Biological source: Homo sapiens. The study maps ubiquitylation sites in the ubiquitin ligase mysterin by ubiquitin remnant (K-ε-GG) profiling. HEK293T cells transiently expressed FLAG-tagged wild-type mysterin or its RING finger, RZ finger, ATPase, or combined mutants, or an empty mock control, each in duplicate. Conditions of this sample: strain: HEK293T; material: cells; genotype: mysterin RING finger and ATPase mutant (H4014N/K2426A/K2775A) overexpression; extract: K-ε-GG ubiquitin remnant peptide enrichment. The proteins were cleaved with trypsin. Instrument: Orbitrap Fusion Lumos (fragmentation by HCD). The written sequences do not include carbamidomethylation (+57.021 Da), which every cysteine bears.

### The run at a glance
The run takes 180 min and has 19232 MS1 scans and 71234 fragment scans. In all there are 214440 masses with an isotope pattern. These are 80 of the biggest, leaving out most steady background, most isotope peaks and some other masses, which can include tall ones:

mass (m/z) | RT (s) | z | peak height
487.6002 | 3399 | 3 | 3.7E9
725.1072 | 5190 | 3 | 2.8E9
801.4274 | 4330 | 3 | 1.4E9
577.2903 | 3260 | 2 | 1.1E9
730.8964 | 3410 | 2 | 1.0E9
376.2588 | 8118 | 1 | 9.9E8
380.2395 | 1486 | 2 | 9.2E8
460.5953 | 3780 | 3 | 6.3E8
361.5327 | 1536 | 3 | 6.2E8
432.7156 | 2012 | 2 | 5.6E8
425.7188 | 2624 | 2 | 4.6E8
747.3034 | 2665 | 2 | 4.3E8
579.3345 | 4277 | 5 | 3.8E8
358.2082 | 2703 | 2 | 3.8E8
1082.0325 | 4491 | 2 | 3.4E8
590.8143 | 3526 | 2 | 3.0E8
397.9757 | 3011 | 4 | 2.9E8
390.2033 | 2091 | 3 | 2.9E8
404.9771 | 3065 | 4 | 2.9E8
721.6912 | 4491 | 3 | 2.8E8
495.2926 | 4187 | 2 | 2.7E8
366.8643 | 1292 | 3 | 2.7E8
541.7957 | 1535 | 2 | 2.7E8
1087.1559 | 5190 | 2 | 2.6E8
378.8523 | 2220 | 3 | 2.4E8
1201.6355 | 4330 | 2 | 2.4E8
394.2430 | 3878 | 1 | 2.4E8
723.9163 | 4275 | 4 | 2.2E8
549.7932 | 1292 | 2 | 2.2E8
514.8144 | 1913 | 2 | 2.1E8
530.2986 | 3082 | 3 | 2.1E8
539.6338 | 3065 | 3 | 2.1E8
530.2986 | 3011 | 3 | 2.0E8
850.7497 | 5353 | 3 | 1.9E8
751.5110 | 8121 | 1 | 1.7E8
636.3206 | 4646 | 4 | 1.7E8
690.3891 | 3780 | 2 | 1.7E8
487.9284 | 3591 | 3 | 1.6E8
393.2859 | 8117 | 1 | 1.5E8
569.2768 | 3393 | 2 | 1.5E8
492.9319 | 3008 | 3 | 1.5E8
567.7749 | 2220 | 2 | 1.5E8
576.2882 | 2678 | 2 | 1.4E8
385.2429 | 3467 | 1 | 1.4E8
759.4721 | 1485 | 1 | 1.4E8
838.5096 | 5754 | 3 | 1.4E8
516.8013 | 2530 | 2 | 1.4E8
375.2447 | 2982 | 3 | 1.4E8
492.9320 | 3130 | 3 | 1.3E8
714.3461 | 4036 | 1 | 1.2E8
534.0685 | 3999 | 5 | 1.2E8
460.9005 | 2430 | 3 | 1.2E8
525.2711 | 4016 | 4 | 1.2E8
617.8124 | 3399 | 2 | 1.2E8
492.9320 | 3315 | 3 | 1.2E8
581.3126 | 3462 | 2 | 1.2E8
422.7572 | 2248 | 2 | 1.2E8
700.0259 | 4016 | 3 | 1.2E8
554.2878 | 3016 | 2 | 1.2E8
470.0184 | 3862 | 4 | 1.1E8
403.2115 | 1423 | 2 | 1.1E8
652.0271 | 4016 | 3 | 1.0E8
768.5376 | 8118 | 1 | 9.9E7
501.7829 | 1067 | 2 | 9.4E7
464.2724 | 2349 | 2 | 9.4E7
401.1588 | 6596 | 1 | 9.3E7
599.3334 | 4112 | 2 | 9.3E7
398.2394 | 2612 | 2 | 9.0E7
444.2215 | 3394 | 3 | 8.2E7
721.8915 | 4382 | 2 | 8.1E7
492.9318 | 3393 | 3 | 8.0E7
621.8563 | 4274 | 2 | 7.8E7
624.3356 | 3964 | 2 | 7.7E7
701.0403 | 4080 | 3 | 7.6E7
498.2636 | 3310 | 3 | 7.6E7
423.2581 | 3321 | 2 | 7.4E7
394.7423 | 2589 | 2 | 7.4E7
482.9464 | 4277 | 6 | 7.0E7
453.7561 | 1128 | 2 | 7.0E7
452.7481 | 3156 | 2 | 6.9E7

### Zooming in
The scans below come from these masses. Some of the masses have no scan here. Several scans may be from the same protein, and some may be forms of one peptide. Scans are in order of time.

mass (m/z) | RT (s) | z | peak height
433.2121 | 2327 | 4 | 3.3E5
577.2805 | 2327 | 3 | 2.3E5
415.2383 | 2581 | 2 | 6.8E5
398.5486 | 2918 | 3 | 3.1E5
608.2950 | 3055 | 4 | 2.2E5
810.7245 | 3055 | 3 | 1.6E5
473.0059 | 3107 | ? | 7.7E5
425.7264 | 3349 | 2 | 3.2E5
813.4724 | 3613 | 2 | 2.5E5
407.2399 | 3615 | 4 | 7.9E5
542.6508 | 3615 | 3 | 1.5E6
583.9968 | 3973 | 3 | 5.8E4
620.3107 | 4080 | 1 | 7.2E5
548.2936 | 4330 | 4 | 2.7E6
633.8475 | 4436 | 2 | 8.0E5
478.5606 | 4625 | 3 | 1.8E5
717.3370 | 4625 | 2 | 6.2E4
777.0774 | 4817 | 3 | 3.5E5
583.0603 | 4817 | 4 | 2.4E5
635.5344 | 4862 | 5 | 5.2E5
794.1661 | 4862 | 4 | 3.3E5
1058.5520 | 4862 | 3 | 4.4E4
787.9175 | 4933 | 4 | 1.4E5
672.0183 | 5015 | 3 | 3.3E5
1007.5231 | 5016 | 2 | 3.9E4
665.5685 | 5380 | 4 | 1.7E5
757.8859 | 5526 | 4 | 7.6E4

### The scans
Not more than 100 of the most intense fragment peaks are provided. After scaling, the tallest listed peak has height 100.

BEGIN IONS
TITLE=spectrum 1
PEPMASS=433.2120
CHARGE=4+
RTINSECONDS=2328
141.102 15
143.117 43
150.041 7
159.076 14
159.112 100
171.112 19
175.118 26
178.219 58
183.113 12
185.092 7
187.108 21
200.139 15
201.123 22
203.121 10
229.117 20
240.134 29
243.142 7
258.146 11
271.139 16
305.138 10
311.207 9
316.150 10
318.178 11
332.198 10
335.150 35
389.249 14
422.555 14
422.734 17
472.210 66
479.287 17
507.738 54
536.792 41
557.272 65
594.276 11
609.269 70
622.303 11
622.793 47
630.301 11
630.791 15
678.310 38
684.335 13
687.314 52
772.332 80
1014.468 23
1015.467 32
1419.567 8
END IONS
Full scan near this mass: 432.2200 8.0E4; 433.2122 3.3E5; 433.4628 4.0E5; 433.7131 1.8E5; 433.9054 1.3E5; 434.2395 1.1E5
Candidate: VASVEMVK[GG]YHHCR - confident, 99%
Ion assignments: [(159.112, "int(SV-CO)"), (772.332, "y5"), (609.269, "y4"), (472.210, "y3"), (557.272, "y7++"), (507.738, "y6++"), (687.314, "y9++"), (622.793, "y8++"), (143.117, "a2"), (678.310, "y9-H2O++"), (335.150, "y2"), (240.134, "b3-H2O"), (175.118, "y1"), (1014.468, "y6"), (201.123, "int(VE-CO)"), (187.108, "int(SV)"), (229.117, "int(VE)"), (171.112, "b2"), (159.076, "int(AS)"), (258.146, "b3"), (305.138, "y4++"), (316.150, "int(SVE)")]

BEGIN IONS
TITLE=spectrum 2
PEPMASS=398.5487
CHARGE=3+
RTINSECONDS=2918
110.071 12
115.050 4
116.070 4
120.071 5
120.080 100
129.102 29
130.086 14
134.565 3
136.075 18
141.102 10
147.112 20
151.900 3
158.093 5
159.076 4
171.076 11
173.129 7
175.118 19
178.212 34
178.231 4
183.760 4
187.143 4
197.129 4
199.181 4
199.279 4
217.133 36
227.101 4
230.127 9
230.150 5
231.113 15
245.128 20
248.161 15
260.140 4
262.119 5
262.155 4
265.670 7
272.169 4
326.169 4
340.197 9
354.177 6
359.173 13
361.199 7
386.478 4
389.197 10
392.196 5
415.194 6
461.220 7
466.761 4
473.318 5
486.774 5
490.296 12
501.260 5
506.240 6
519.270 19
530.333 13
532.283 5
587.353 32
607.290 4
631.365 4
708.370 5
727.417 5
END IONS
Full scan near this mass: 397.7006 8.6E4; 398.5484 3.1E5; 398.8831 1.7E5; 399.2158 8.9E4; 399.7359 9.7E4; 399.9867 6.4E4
Candidate: FPFNTPK[GG]TK - confident, 99%
Ion assignments: [(120.080, "imm(F)"), (217.133, "a2"), (587.353, "y4"), (129.102, "y1-H2O"), (245.128, "b2"), (147.112, "y1"), (248.161, "y2"), (130.086, "y1-NH3"), (359.173, "int(PFN)"), (490.296, "y3"), (340.197, "int(PK[GG])"), (506.240, "b4"), (262.119, "int(FN)"), (230.150, "y2-H2O"), (392.196, "b3"), (607.290, "b5"), (116.070, "y2-NH3++")]

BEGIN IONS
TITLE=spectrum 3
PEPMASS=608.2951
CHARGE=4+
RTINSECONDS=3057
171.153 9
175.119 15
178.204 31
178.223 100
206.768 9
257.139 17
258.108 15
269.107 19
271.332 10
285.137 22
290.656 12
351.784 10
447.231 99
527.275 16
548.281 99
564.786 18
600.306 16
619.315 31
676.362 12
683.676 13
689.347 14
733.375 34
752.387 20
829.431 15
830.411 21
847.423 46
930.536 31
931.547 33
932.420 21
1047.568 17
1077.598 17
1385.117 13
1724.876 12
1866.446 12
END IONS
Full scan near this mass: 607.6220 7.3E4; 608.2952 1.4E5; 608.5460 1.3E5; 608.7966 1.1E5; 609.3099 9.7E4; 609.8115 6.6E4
Candidate: HMAGLK[GG]VYNVDGPSNNATGQSR - probable, 90%
Ion assignments: [(548.281, "y5"), (447.231, "y4"), (619.315, "y6"), (752.387, "b6"), (269.107, "b2"), (564.786, "b9++"), (175.119, "y1")]

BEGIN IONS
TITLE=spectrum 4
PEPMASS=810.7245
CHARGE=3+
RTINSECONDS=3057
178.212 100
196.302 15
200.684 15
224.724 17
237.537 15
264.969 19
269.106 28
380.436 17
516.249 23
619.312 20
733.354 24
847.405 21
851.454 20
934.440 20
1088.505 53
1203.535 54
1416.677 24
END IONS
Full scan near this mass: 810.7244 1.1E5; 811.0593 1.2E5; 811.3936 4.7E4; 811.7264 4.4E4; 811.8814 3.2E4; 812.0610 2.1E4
Candidate: HMAGLK[GG]VYNVDGPSNNATGQSR - probable, 90%
Ion assignments: [(1203.535, "y12"), (1088.505, "y11"), (269.106, "b2"), (733.354, "y7"), (516.249, "y10++"), (847.405, "y8"), (851.454, "b7"), (619.312, "y6"), (934.440, "y9")]

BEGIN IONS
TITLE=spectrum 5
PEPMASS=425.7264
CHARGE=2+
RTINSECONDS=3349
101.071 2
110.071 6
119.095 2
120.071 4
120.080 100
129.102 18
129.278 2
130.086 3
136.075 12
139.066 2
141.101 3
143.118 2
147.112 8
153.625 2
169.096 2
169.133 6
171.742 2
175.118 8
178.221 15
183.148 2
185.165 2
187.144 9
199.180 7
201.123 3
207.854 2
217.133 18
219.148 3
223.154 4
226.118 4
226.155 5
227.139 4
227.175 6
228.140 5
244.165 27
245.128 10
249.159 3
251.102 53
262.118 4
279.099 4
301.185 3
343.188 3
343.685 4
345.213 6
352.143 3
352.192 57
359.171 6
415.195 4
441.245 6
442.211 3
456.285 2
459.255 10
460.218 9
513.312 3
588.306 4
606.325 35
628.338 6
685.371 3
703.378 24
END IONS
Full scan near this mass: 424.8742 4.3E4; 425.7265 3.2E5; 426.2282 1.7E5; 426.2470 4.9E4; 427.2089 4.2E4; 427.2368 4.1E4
Compared with scan 2, the neutral mass is about 343.19 Da lighter. The peaks in common include scan 2's b2 and y1. Moved by the same mass: that scan's y4 to 244.165 (y2 here).
Candidate: FPFNTPK - confident, 99%
Ion assignments: [(120.080, "imm(F)"), (352.192, "y6++"), (606.325, "y5"), (244.165, "y2"), (703.378, "y6"), (217.133, "a2"), (129.102, "y1-H2O"), (459.255, "y4"), (245.128, "b2"), (460.218, "int(PFNT)"), (147.112, "y1"), (345.213, "y3"), (441.245, "y4-H2O"), (359.171, "int(PFN)"), (226.155, "y2-H2O"), (227.139, "y2-NH3"), (262.118, "int(FN)"), (130.086, "y1-NH3"), (685.371, "y6-H2O"), (343.188, "y6-H2O++")]

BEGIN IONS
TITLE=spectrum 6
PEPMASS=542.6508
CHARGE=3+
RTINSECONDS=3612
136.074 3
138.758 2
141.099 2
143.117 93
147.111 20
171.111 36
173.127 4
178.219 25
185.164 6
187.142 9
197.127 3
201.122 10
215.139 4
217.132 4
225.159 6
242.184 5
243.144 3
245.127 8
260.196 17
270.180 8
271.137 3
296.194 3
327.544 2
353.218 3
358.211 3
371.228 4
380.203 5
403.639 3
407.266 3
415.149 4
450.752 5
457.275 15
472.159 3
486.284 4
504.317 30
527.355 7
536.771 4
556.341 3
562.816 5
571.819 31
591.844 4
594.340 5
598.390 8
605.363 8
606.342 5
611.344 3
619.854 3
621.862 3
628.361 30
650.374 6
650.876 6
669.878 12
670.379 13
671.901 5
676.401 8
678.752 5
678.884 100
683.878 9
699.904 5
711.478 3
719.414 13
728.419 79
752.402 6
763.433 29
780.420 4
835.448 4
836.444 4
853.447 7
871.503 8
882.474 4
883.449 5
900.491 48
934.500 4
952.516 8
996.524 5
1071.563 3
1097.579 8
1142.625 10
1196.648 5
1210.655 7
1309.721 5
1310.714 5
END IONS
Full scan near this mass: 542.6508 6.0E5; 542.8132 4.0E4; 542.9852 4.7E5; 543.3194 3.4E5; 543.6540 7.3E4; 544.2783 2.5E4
Candidate: GLVTLK[GG]HSATPFLK - confident, 99%
Ion assignments: [(678.884, "y11++"), (143.117, "a2"), (728.419, "y12++"), (900.491, "y8"), (171.111, "b2"), (571.819, "y9++"), (504.317, "y4"), (628.361, "y10++"), (763.433, "y7"), (147.111, "y1"), (260.196, "y2"), (457.275, "int(TLK[GG])"), (719.414, "y12-H2O++"), (670.379, "y11-H2O++ M+1"), (669.878, "y11-H2O++"), (1142.625, "y9"), (201.122, "int(VT)"), (683.878, "b12++"), (187.142, "int(TL-CO)"), (676.401, "y6"), (605.363, "y5"), (245.127, "int(PF)"), (270.180, "b3"), (450.752, "y8++"), (242.184, "a3"), (380.203, "int(K[GG]H)"), (562.816, "y9-H2O++"), (882.474, "y8-H2O"), (371.228, "b4"), (217.132, "int(PF-CO)"), (215.139, "int(TL)"), (173.127, "int(VT-CO)"), (353.218, "b4-H2O"), (407.266, "y3"), (358.211, "int(PFL)"), (197.127, "int(TL-H2O)"), (556.341, "int(VTLK[GG])")]

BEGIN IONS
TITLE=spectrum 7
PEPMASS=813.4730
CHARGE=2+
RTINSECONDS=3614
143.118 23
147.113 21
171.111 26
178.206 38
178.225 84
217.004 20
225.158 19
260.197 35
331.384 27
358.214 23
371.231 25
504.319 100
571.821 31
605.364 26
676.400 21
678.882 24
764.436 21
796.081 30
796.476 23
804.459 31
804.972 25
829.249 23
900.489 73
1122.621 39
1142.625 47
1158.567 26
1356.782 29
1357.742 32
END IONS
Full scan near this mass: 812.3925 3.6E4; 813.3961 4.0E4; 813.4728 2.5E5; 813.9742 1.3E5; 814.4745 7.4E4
Same neutral mass as scan 6, in a different charge state and at about the same time. Shared peaks include that scan's y2, y4, y5, y6, y8, y9, y9++ and y11++.
Candidate: GLVTLK[GG]HSATPFLK - confident, 99%
Ion assignments: [(504.319, "y4"), (900.489, "y8"), (1142.625, "y9"), (1122.621, "b10"), (260.197, "y2"), (571.821, "y9++"), (804.459, "precursor-H2O++"), (1356.782, "y11"), (171.111, "b2"), (605.364, "y5"), (804.972, "precursor-NH3++"), (371.231, "b4"), (678.882, "y11++"), (358.214, "int(PFL)"), (143.118, "a2"), (676.400, "y6"), (147.113, "y1")]

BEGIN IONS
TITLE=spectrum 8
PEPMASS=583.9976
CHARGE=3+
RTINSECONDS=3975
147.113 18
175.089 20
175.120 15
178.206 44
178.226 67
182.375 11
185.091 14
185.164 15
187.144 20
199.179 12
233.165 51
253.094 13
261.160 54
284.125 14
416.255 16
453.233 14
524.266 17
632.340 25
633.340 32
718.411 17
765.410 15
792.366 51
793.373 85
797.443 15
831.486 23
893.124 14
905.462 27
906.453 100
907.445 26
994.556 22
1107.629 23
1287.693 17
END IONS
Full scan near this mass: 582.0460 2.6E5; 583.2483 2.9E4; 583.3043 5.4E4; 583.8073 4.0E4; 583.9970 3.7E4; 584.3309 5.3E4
Candidate: unassigned

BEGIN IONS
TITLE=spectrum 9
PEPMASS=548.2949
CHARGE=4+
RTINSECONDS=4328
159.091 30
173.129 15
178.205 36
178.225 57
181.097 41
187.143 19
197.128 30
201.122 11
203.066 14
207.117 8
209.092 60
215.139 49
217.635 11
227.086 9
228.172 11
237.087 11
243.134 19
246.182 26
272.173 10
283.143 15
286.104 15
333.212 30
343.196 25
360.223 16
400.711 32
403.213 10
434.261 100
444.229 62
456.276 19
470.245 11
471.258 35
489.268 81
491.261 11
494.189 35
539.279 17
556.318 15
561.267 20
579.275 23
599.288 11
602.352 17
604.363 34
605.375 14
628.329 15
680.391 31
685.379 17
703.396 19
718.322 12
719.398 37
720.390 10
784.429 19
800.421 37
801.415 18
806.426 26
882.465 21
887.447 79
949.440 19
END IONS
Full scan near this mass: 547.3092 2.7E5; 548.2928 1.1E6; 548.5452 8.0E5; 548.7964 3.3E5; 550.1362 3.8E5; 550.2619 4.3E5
Candidate: EILWRPK[GG]EAFSDGITSVK - probable, 90%
Ion assignments: [(434.261, "y4"), (215.139, "a2"), (719.398, "y7"), (604.363, "y6"), (680.391, "b5-H2O"), (333.212, "y3"), (159.091, "imm(W)"), (806.426, "y8"), (246.182, "y2"), (243.134, "b2"), (491.261, "b11+++"), (217.635, "y4++"), (228.172, "y2-H2O")]

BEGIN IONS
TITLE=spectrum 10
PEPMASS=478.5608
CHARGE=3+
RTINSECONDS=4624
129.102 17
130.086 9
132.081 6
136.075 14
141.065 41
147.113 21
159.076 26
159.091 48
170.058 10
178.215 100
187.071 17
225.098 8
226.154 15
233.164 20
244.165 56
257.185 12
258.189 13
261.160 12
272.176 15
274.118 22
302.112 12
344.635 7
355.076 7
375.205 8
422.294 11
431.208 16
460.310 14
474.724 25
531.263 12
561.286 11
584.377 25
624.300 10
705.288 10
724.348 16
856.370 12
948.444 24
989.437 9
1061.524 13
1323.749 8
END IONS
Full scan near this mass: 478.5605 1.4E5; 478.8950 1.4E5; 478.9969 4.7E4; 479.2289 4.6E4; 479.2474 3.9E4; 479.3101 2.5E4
Candidate: ADWLSHYWMPK - confident, 99%
Ion assignments: [(244.165, "y2"), (159.091, "imm(W)"), (159.076, "a2"), (474.724, "y7++"), (948.444, "y7"), (274.118, "int(DW-CO)"), (147.113, "y1"), (187.071, "b2"), (129.102, "y1-H2O"), (431.208, "y6++"), (724.348, "y5"), (226.154, "y2-H2O"), (136.075, "imm(Y)"), (1061.524, "y8"), (531.263, "y8++"), (302.112, "int(DW)"), (561.286, "y4"), (624.300, "y9++"), (130.086, "y1-NH3"), (225.098, "int(SH)"), (375.205, "y3")]

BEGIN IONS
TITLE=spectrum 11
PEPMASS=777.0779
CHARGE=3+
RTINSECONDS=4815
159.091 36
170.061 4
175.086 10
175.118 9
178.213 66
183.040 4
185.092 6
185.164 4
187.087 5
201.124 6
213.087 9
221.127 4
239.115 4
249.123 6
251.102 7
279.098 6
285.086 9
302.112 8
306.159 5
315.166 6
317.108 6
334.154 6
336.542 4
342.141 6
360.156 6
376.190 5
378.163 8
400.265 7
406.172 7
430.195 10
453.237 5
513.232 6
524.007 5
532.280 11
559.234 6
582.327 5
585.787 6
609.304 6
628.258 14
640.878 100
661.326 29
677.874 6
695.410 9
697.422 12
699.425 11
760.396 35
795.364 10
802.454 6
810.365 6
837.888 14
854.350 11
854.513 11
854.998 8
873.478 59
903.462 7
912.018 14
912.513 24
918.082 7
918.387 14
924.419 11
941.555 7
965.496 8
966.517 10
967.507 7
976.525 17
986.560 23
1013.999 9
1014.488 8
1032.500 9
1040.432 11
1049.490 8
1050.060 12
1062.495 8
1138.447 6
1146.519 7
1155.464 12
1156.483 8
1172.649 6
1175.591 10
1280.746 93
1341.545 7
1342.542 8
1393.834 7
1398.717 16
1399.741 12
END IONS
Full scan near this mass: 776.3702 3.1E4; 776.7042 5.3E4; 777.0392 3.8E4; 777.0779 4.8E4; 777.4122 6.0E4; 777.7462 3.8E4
Candidate: ETFEDSNLIPK[GG]EILWRPK - confident, 99%
Ion assignments: [(640.878, "y9++"), (1280.746, "y9"), (159.091, "imm(W)"), (912.513, "y14++ M+1"), (976.525, "y15++"), (918.387, "b8-H2O"), (912.018, "y14++"), (697.422, "y10++"), (1050.060, "y16++"), (699.425, "y5"), (854.513, "y13++"), (430.195, "int(DSNL)"), (213.087, "b2-H2O"), (695.410, "int(PK[GG]EIL)"), (378.163, "b3"), (1049.490, "b9"), (965.496, "b15++"), (1146.519, "b10"), (941.555, "y7"), (1393.834, "y10"), (400.265, "y3"), (317.108, "int(DSN)"), (315.166, "int(SNL)"), (360.156, "b3-H2O"), (802.454, "y12-NH3++"), (582.327, "int(IPK[GG]E)")]

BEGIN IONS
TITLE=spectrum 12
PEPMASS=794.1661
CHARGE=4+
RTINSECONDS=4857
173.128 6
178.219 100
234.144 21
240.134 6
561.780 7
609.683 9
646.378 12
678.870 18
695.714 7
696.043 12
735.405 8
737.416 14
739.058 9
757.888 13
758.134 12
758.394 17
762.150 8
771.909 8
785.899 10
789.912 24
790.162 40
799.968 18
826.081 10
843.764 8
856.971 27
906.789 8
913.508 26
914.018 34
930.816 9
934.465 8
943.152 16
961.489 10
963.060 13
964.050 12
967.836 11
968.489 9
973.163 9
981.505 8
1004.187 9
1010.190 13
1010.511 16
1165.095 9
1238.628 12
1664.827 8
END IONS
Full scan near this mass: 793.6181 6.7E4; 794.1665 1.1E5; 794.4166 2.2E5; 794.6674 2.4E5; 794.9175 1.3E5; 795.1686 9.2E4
Candidate: KQQAK[GG]FDECVLDKLGWVRPDLGELSK - probable, 85%; or K[GG]QQAKFDECVLDKLGWVRPDLGELSK - unlikely, 10%
Ion assignments (top candidate): [(790.162, "precursor-NH3++++ M+1"), (856.971, "y15++"), (913.508, "y16++"), (789.912, "precursor-NH3++++"), (234.144, "y2"), (678.870, "y12++"), (943.152, "b23+++"), (963.060, "y17++"), (646.378, "y6"), (696.043, "y18+++ M+1"), (1238.628, "y21++"), (826.081, "y21+++"), (973.163, "y24+++"), (1165.095, "y20++"), (906.789, "y22+++"), (735.405, "y13++"), (695.714, "y18+++"), (240.134, "b2-NH3")]

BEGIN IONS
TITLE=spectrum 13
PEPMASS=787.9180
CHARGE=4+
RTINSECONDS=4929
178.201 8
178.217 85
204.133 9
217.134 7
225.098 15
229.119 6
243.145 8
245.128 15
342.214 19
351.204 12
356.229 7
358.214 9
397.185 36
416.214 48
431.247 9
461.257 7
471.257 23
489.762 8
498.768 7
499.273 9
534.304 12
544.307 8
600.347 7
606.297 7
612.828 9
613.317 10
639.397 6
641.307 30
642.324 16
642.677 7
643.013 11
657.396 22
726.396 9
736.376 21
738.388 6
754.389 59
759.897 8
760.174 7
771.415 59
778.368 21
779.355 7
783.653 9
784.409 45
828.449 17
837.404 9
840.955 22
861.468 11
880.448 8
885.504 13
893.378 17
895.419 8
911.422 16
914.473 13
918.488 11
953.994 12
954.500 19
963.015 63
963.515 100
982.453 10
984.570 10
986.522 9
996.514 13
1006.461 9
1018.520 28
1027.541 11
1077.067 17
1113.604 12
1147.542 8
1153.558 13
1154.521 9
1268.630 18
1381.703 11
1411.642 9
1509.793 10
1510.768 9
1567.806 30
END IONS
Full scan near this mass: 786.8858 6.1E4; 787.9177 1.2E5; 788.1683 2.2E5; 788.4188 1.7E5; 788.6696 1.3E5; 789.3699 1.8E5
Candidate: HSATPFLK[GG]VEPFLPGHYEVLDLKPN[Deamidated]GK - unlikely, 35%
Ion assignments: [(963.515, "y17++ M+1"), (963.015, "y17++"), (754.389, "b7"), (416.214, "y4"), (784.409, "y14++"), (397.185, "b4"), (1567.806, "y14"), (641.307, "b6"), (1018.520, "b17++"), (471.257, "int(K[GG]VE)"), (657.396, "y6"), (840.955, "y15++"), (736.376, "b7-H2O"), (342.214, "int(K[GG]V)"), (954.500, "y17-NH3++"), (1077.067, "y19++"), (245.128, "int(PF)"), (225.098, "b2"), (996.514, "b8"), (914.473, "y16++"), (885.504, "y8"), (1113.604, "y10"), (953.994, "y17-H2O++"), (1027.541, "y18++"), (984.570, "y9"), (612.828, "b10++"), (204.133, "y2"), (783.653, "precursor-NH3++++"), (358.214, "int(PFL)"), (726.396, "a7"), (544.307, "y5"), (489.762, "b8-H2O++"), (600.347, "int(PFLK[GG])"), (356.229, "int(LK[GG])"), (498.768, "b8++"), (217.134, "int(PF-CO)"), (229.119, "int(VE)")]

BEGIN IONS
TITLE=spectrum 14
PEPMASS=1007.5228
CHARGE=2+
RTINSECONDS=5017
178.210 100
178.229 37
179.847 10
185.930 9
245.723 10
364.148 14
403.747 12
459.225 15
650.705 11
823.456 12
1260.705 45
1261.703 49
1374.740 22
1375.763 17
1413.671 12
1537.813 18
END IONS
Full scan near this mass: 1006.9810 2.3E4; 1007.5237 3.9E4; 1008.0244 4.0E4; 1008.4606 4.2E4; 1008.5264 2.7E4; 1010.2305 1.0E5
Candidate: DFTIYNPNLLTASK[GG]FR - probable, 90%
Ion assignments: [(1261.703, "y10 M+1"), (1260.705, "y10"), (1374.740, "y11"), (1537.813, "y12"), (459.225, "b4-H2O"), (364.148, "b3"), (823.456, "y6")]

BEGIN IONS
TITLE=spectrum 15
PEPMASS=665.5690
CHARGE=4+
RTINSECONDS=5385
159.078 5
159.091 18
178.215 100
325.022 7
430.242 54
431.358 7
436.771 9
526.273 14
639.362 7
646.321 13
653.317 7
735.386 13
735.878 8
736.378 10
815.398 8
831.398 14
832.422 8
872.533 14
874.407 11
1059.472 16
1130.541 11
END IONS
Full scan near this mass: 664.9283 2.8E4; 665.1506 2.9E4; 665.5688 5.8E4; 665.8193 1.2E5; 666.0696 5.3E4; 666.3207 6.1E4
Candidate: ADWLSHYWMPK[GG]WINATDPSAR - probable, 90%
Ion assignments: [(430.242, "y4"), (159.091, "imm(W)"), (1059.472, "b8"), (831.398, "y8"), (646.321, "y6"), (735.386, "y12++"), (1130.541, "y10"), (639.362, "int(PK[GG]WI)"), (159.078, "a2")]

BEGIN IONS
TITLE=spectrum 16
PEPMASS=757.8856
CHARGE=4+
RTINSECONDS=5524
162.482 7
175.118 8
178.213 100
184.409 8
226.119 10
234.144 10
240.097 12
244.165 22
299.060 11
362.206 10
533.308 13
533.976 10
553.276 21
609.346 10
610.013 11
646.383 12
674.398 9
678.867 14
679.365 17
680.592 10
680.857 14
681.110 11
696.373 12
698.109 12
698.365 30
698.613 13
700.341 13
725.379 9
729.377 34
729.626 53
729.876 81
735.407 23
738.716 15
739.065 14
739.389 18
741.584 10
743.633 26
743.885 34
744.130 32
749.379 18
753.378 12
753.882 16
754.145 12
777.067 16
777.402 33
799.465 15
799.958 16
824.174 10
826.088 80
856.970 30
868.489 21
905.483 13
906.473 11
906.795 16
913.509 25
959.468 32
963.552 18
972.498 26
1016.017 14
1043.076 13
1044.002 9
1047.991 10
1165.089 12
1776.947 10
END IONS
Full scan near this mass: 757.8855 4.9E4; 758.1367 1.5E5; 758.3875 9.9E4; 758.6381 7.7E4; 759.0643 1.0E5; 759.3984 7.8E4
Compared with scan 12, this peptide measures about 145.12 Da lighter. Recurring here: that scan's y6, y12++, y13++, y15++, y16++, y20++, y21+++ and y22+++.
Candidate: [Gln->pyro-Glu]-QQAK[GG]FDECVLDKLGWVRPDLGELSK - confident, 99%
Ion assignments: [(826.088, "y21+++"), (777.402, "y20+++ M+1"), (856.970, "y15++"), (698.365, "y23++++ M+1"), (913.509, "y16++"), (735.407, "y13++"), (553.276, "b4"), (679.365, "y12++ M+1"), (777.067, "y20+++"), (906.795, "y22+++"), (738.716, "y19+++"), (799.465, "y14++"), (678.867, "y12++"), (698.613, "y23++++ M+2"), (700.341, "b5"), (533.308, "y14+++"), (1043.076, "y18++"), (753.378, "precursor-H2O++++"), (698.109, "y23++++"), (240.097, "b2"), (1165.089, "y20++"), (646.383, "y6"), (234.144, "y2"), (609.346, "y16+++")]

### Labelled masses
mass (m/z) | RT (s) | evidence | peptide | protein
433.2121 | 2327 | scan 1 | VASVEMVK[GG]YHHCR | ASNS
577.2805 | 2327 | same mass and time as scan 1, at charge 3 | VASVEMVK[GG]YHHCR | ASNS
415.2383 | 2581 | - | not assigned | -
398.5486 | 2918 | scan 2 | FPFNTPK[GG]TK | ASNS
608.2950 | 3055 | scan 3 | HMAGLK[GG]VYNVDGPSNNATGQSR | VANGL1
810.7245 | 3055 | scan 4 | HMAGLK[GG]VYNVDGPSNNATGQSR | VANGL1
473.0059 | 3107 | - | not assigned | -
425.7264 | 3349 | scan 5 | FPFNTPK | ASNS
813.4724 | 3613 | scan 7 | GLVTLK[GG]HSATPFLK | ASNS
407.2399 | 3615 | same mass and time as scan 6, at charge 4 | GLVTLK[GG]HSATPFLK | ASNS
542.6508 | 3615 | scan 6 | GLVTLK[GG]HSATPFLK | ASNS
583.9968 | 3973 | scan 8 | not assigned | -
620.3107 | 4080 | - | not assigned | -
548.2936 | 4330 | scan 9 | EILWRPK[GG]EAFSDGITSVK | ASNS
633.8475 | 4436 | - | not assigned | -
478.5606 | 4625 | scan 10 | ADWLSHYWMPK | ASNS
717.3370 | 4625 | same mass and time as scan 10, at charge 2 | ADWLSHYWMPK | ASNS
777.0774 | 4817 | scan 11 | ETFEDSNLIPK[GG]EILWRPK | ASNS
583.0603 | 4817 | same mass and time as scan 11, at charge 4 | ETFEDSNLIPK[GG]EILWRPK | ASNS
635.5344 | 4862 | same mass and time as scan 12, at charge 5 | KQQAK[GG]FDECVLDKLGWVRPDLGELSK (site uncertain) | NDUFA8
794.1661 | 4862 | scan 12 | KQQAK[GG]FDECVLDKLGWVRPDLGELSK (site uncertain) | NDUFA8
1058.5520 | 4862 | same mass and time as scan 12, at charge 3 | KQQAK[GG]FDECVLDKLGWVRPDLGELSK (site uncertain) | NDUFA8
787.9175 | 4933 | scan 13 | HSATPFLK[GG]VEPFLPGHYEVLDLKPN[Deamidated]GK (only a guess) | ASNS, if the peptide is right
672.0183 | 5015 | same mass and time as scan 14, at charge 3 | DFTIYNPNLLTASK[GG]FR | VANGL1
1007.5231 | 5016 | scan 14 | DFTIYNPNLLTASK[GG]FR | VANGL1
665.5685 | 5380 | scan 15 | ADWLSHYWMPK[GG]WINATDPSAR | ASNS
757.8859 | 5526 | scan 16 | [Gln->pyro-Glu]-QQAK[GG]FDECVLDKLGWVRPDLGELSK | NDUFA8

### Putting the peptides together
- Scans 1, 2, 5, 6, 7, 9, 10, 11 and 15: 8 peptides of Asparagine synthetase [glutamine-hydrolyzing] (ASNS, P08243). These scans cover residues 163-176, 196-208, 450-478, 505-513 and 530-550 of its 561 residues. Scan 13 may belong here too.
- Scans 3, 4 and 14: 2 peptides of Vang-like protein 1 (VANGL1, Q8TAA9). These scans cover residues 286-301 and 305-326 of its 524 residues.
- Scans 12 and 16: 2 peptides of NADH dehydrogenase [ubiquinone] 1 alpha subcomplex subunit 8 (NDUFA8, P51970). These scans cover residues 102-127 of its 172 residues.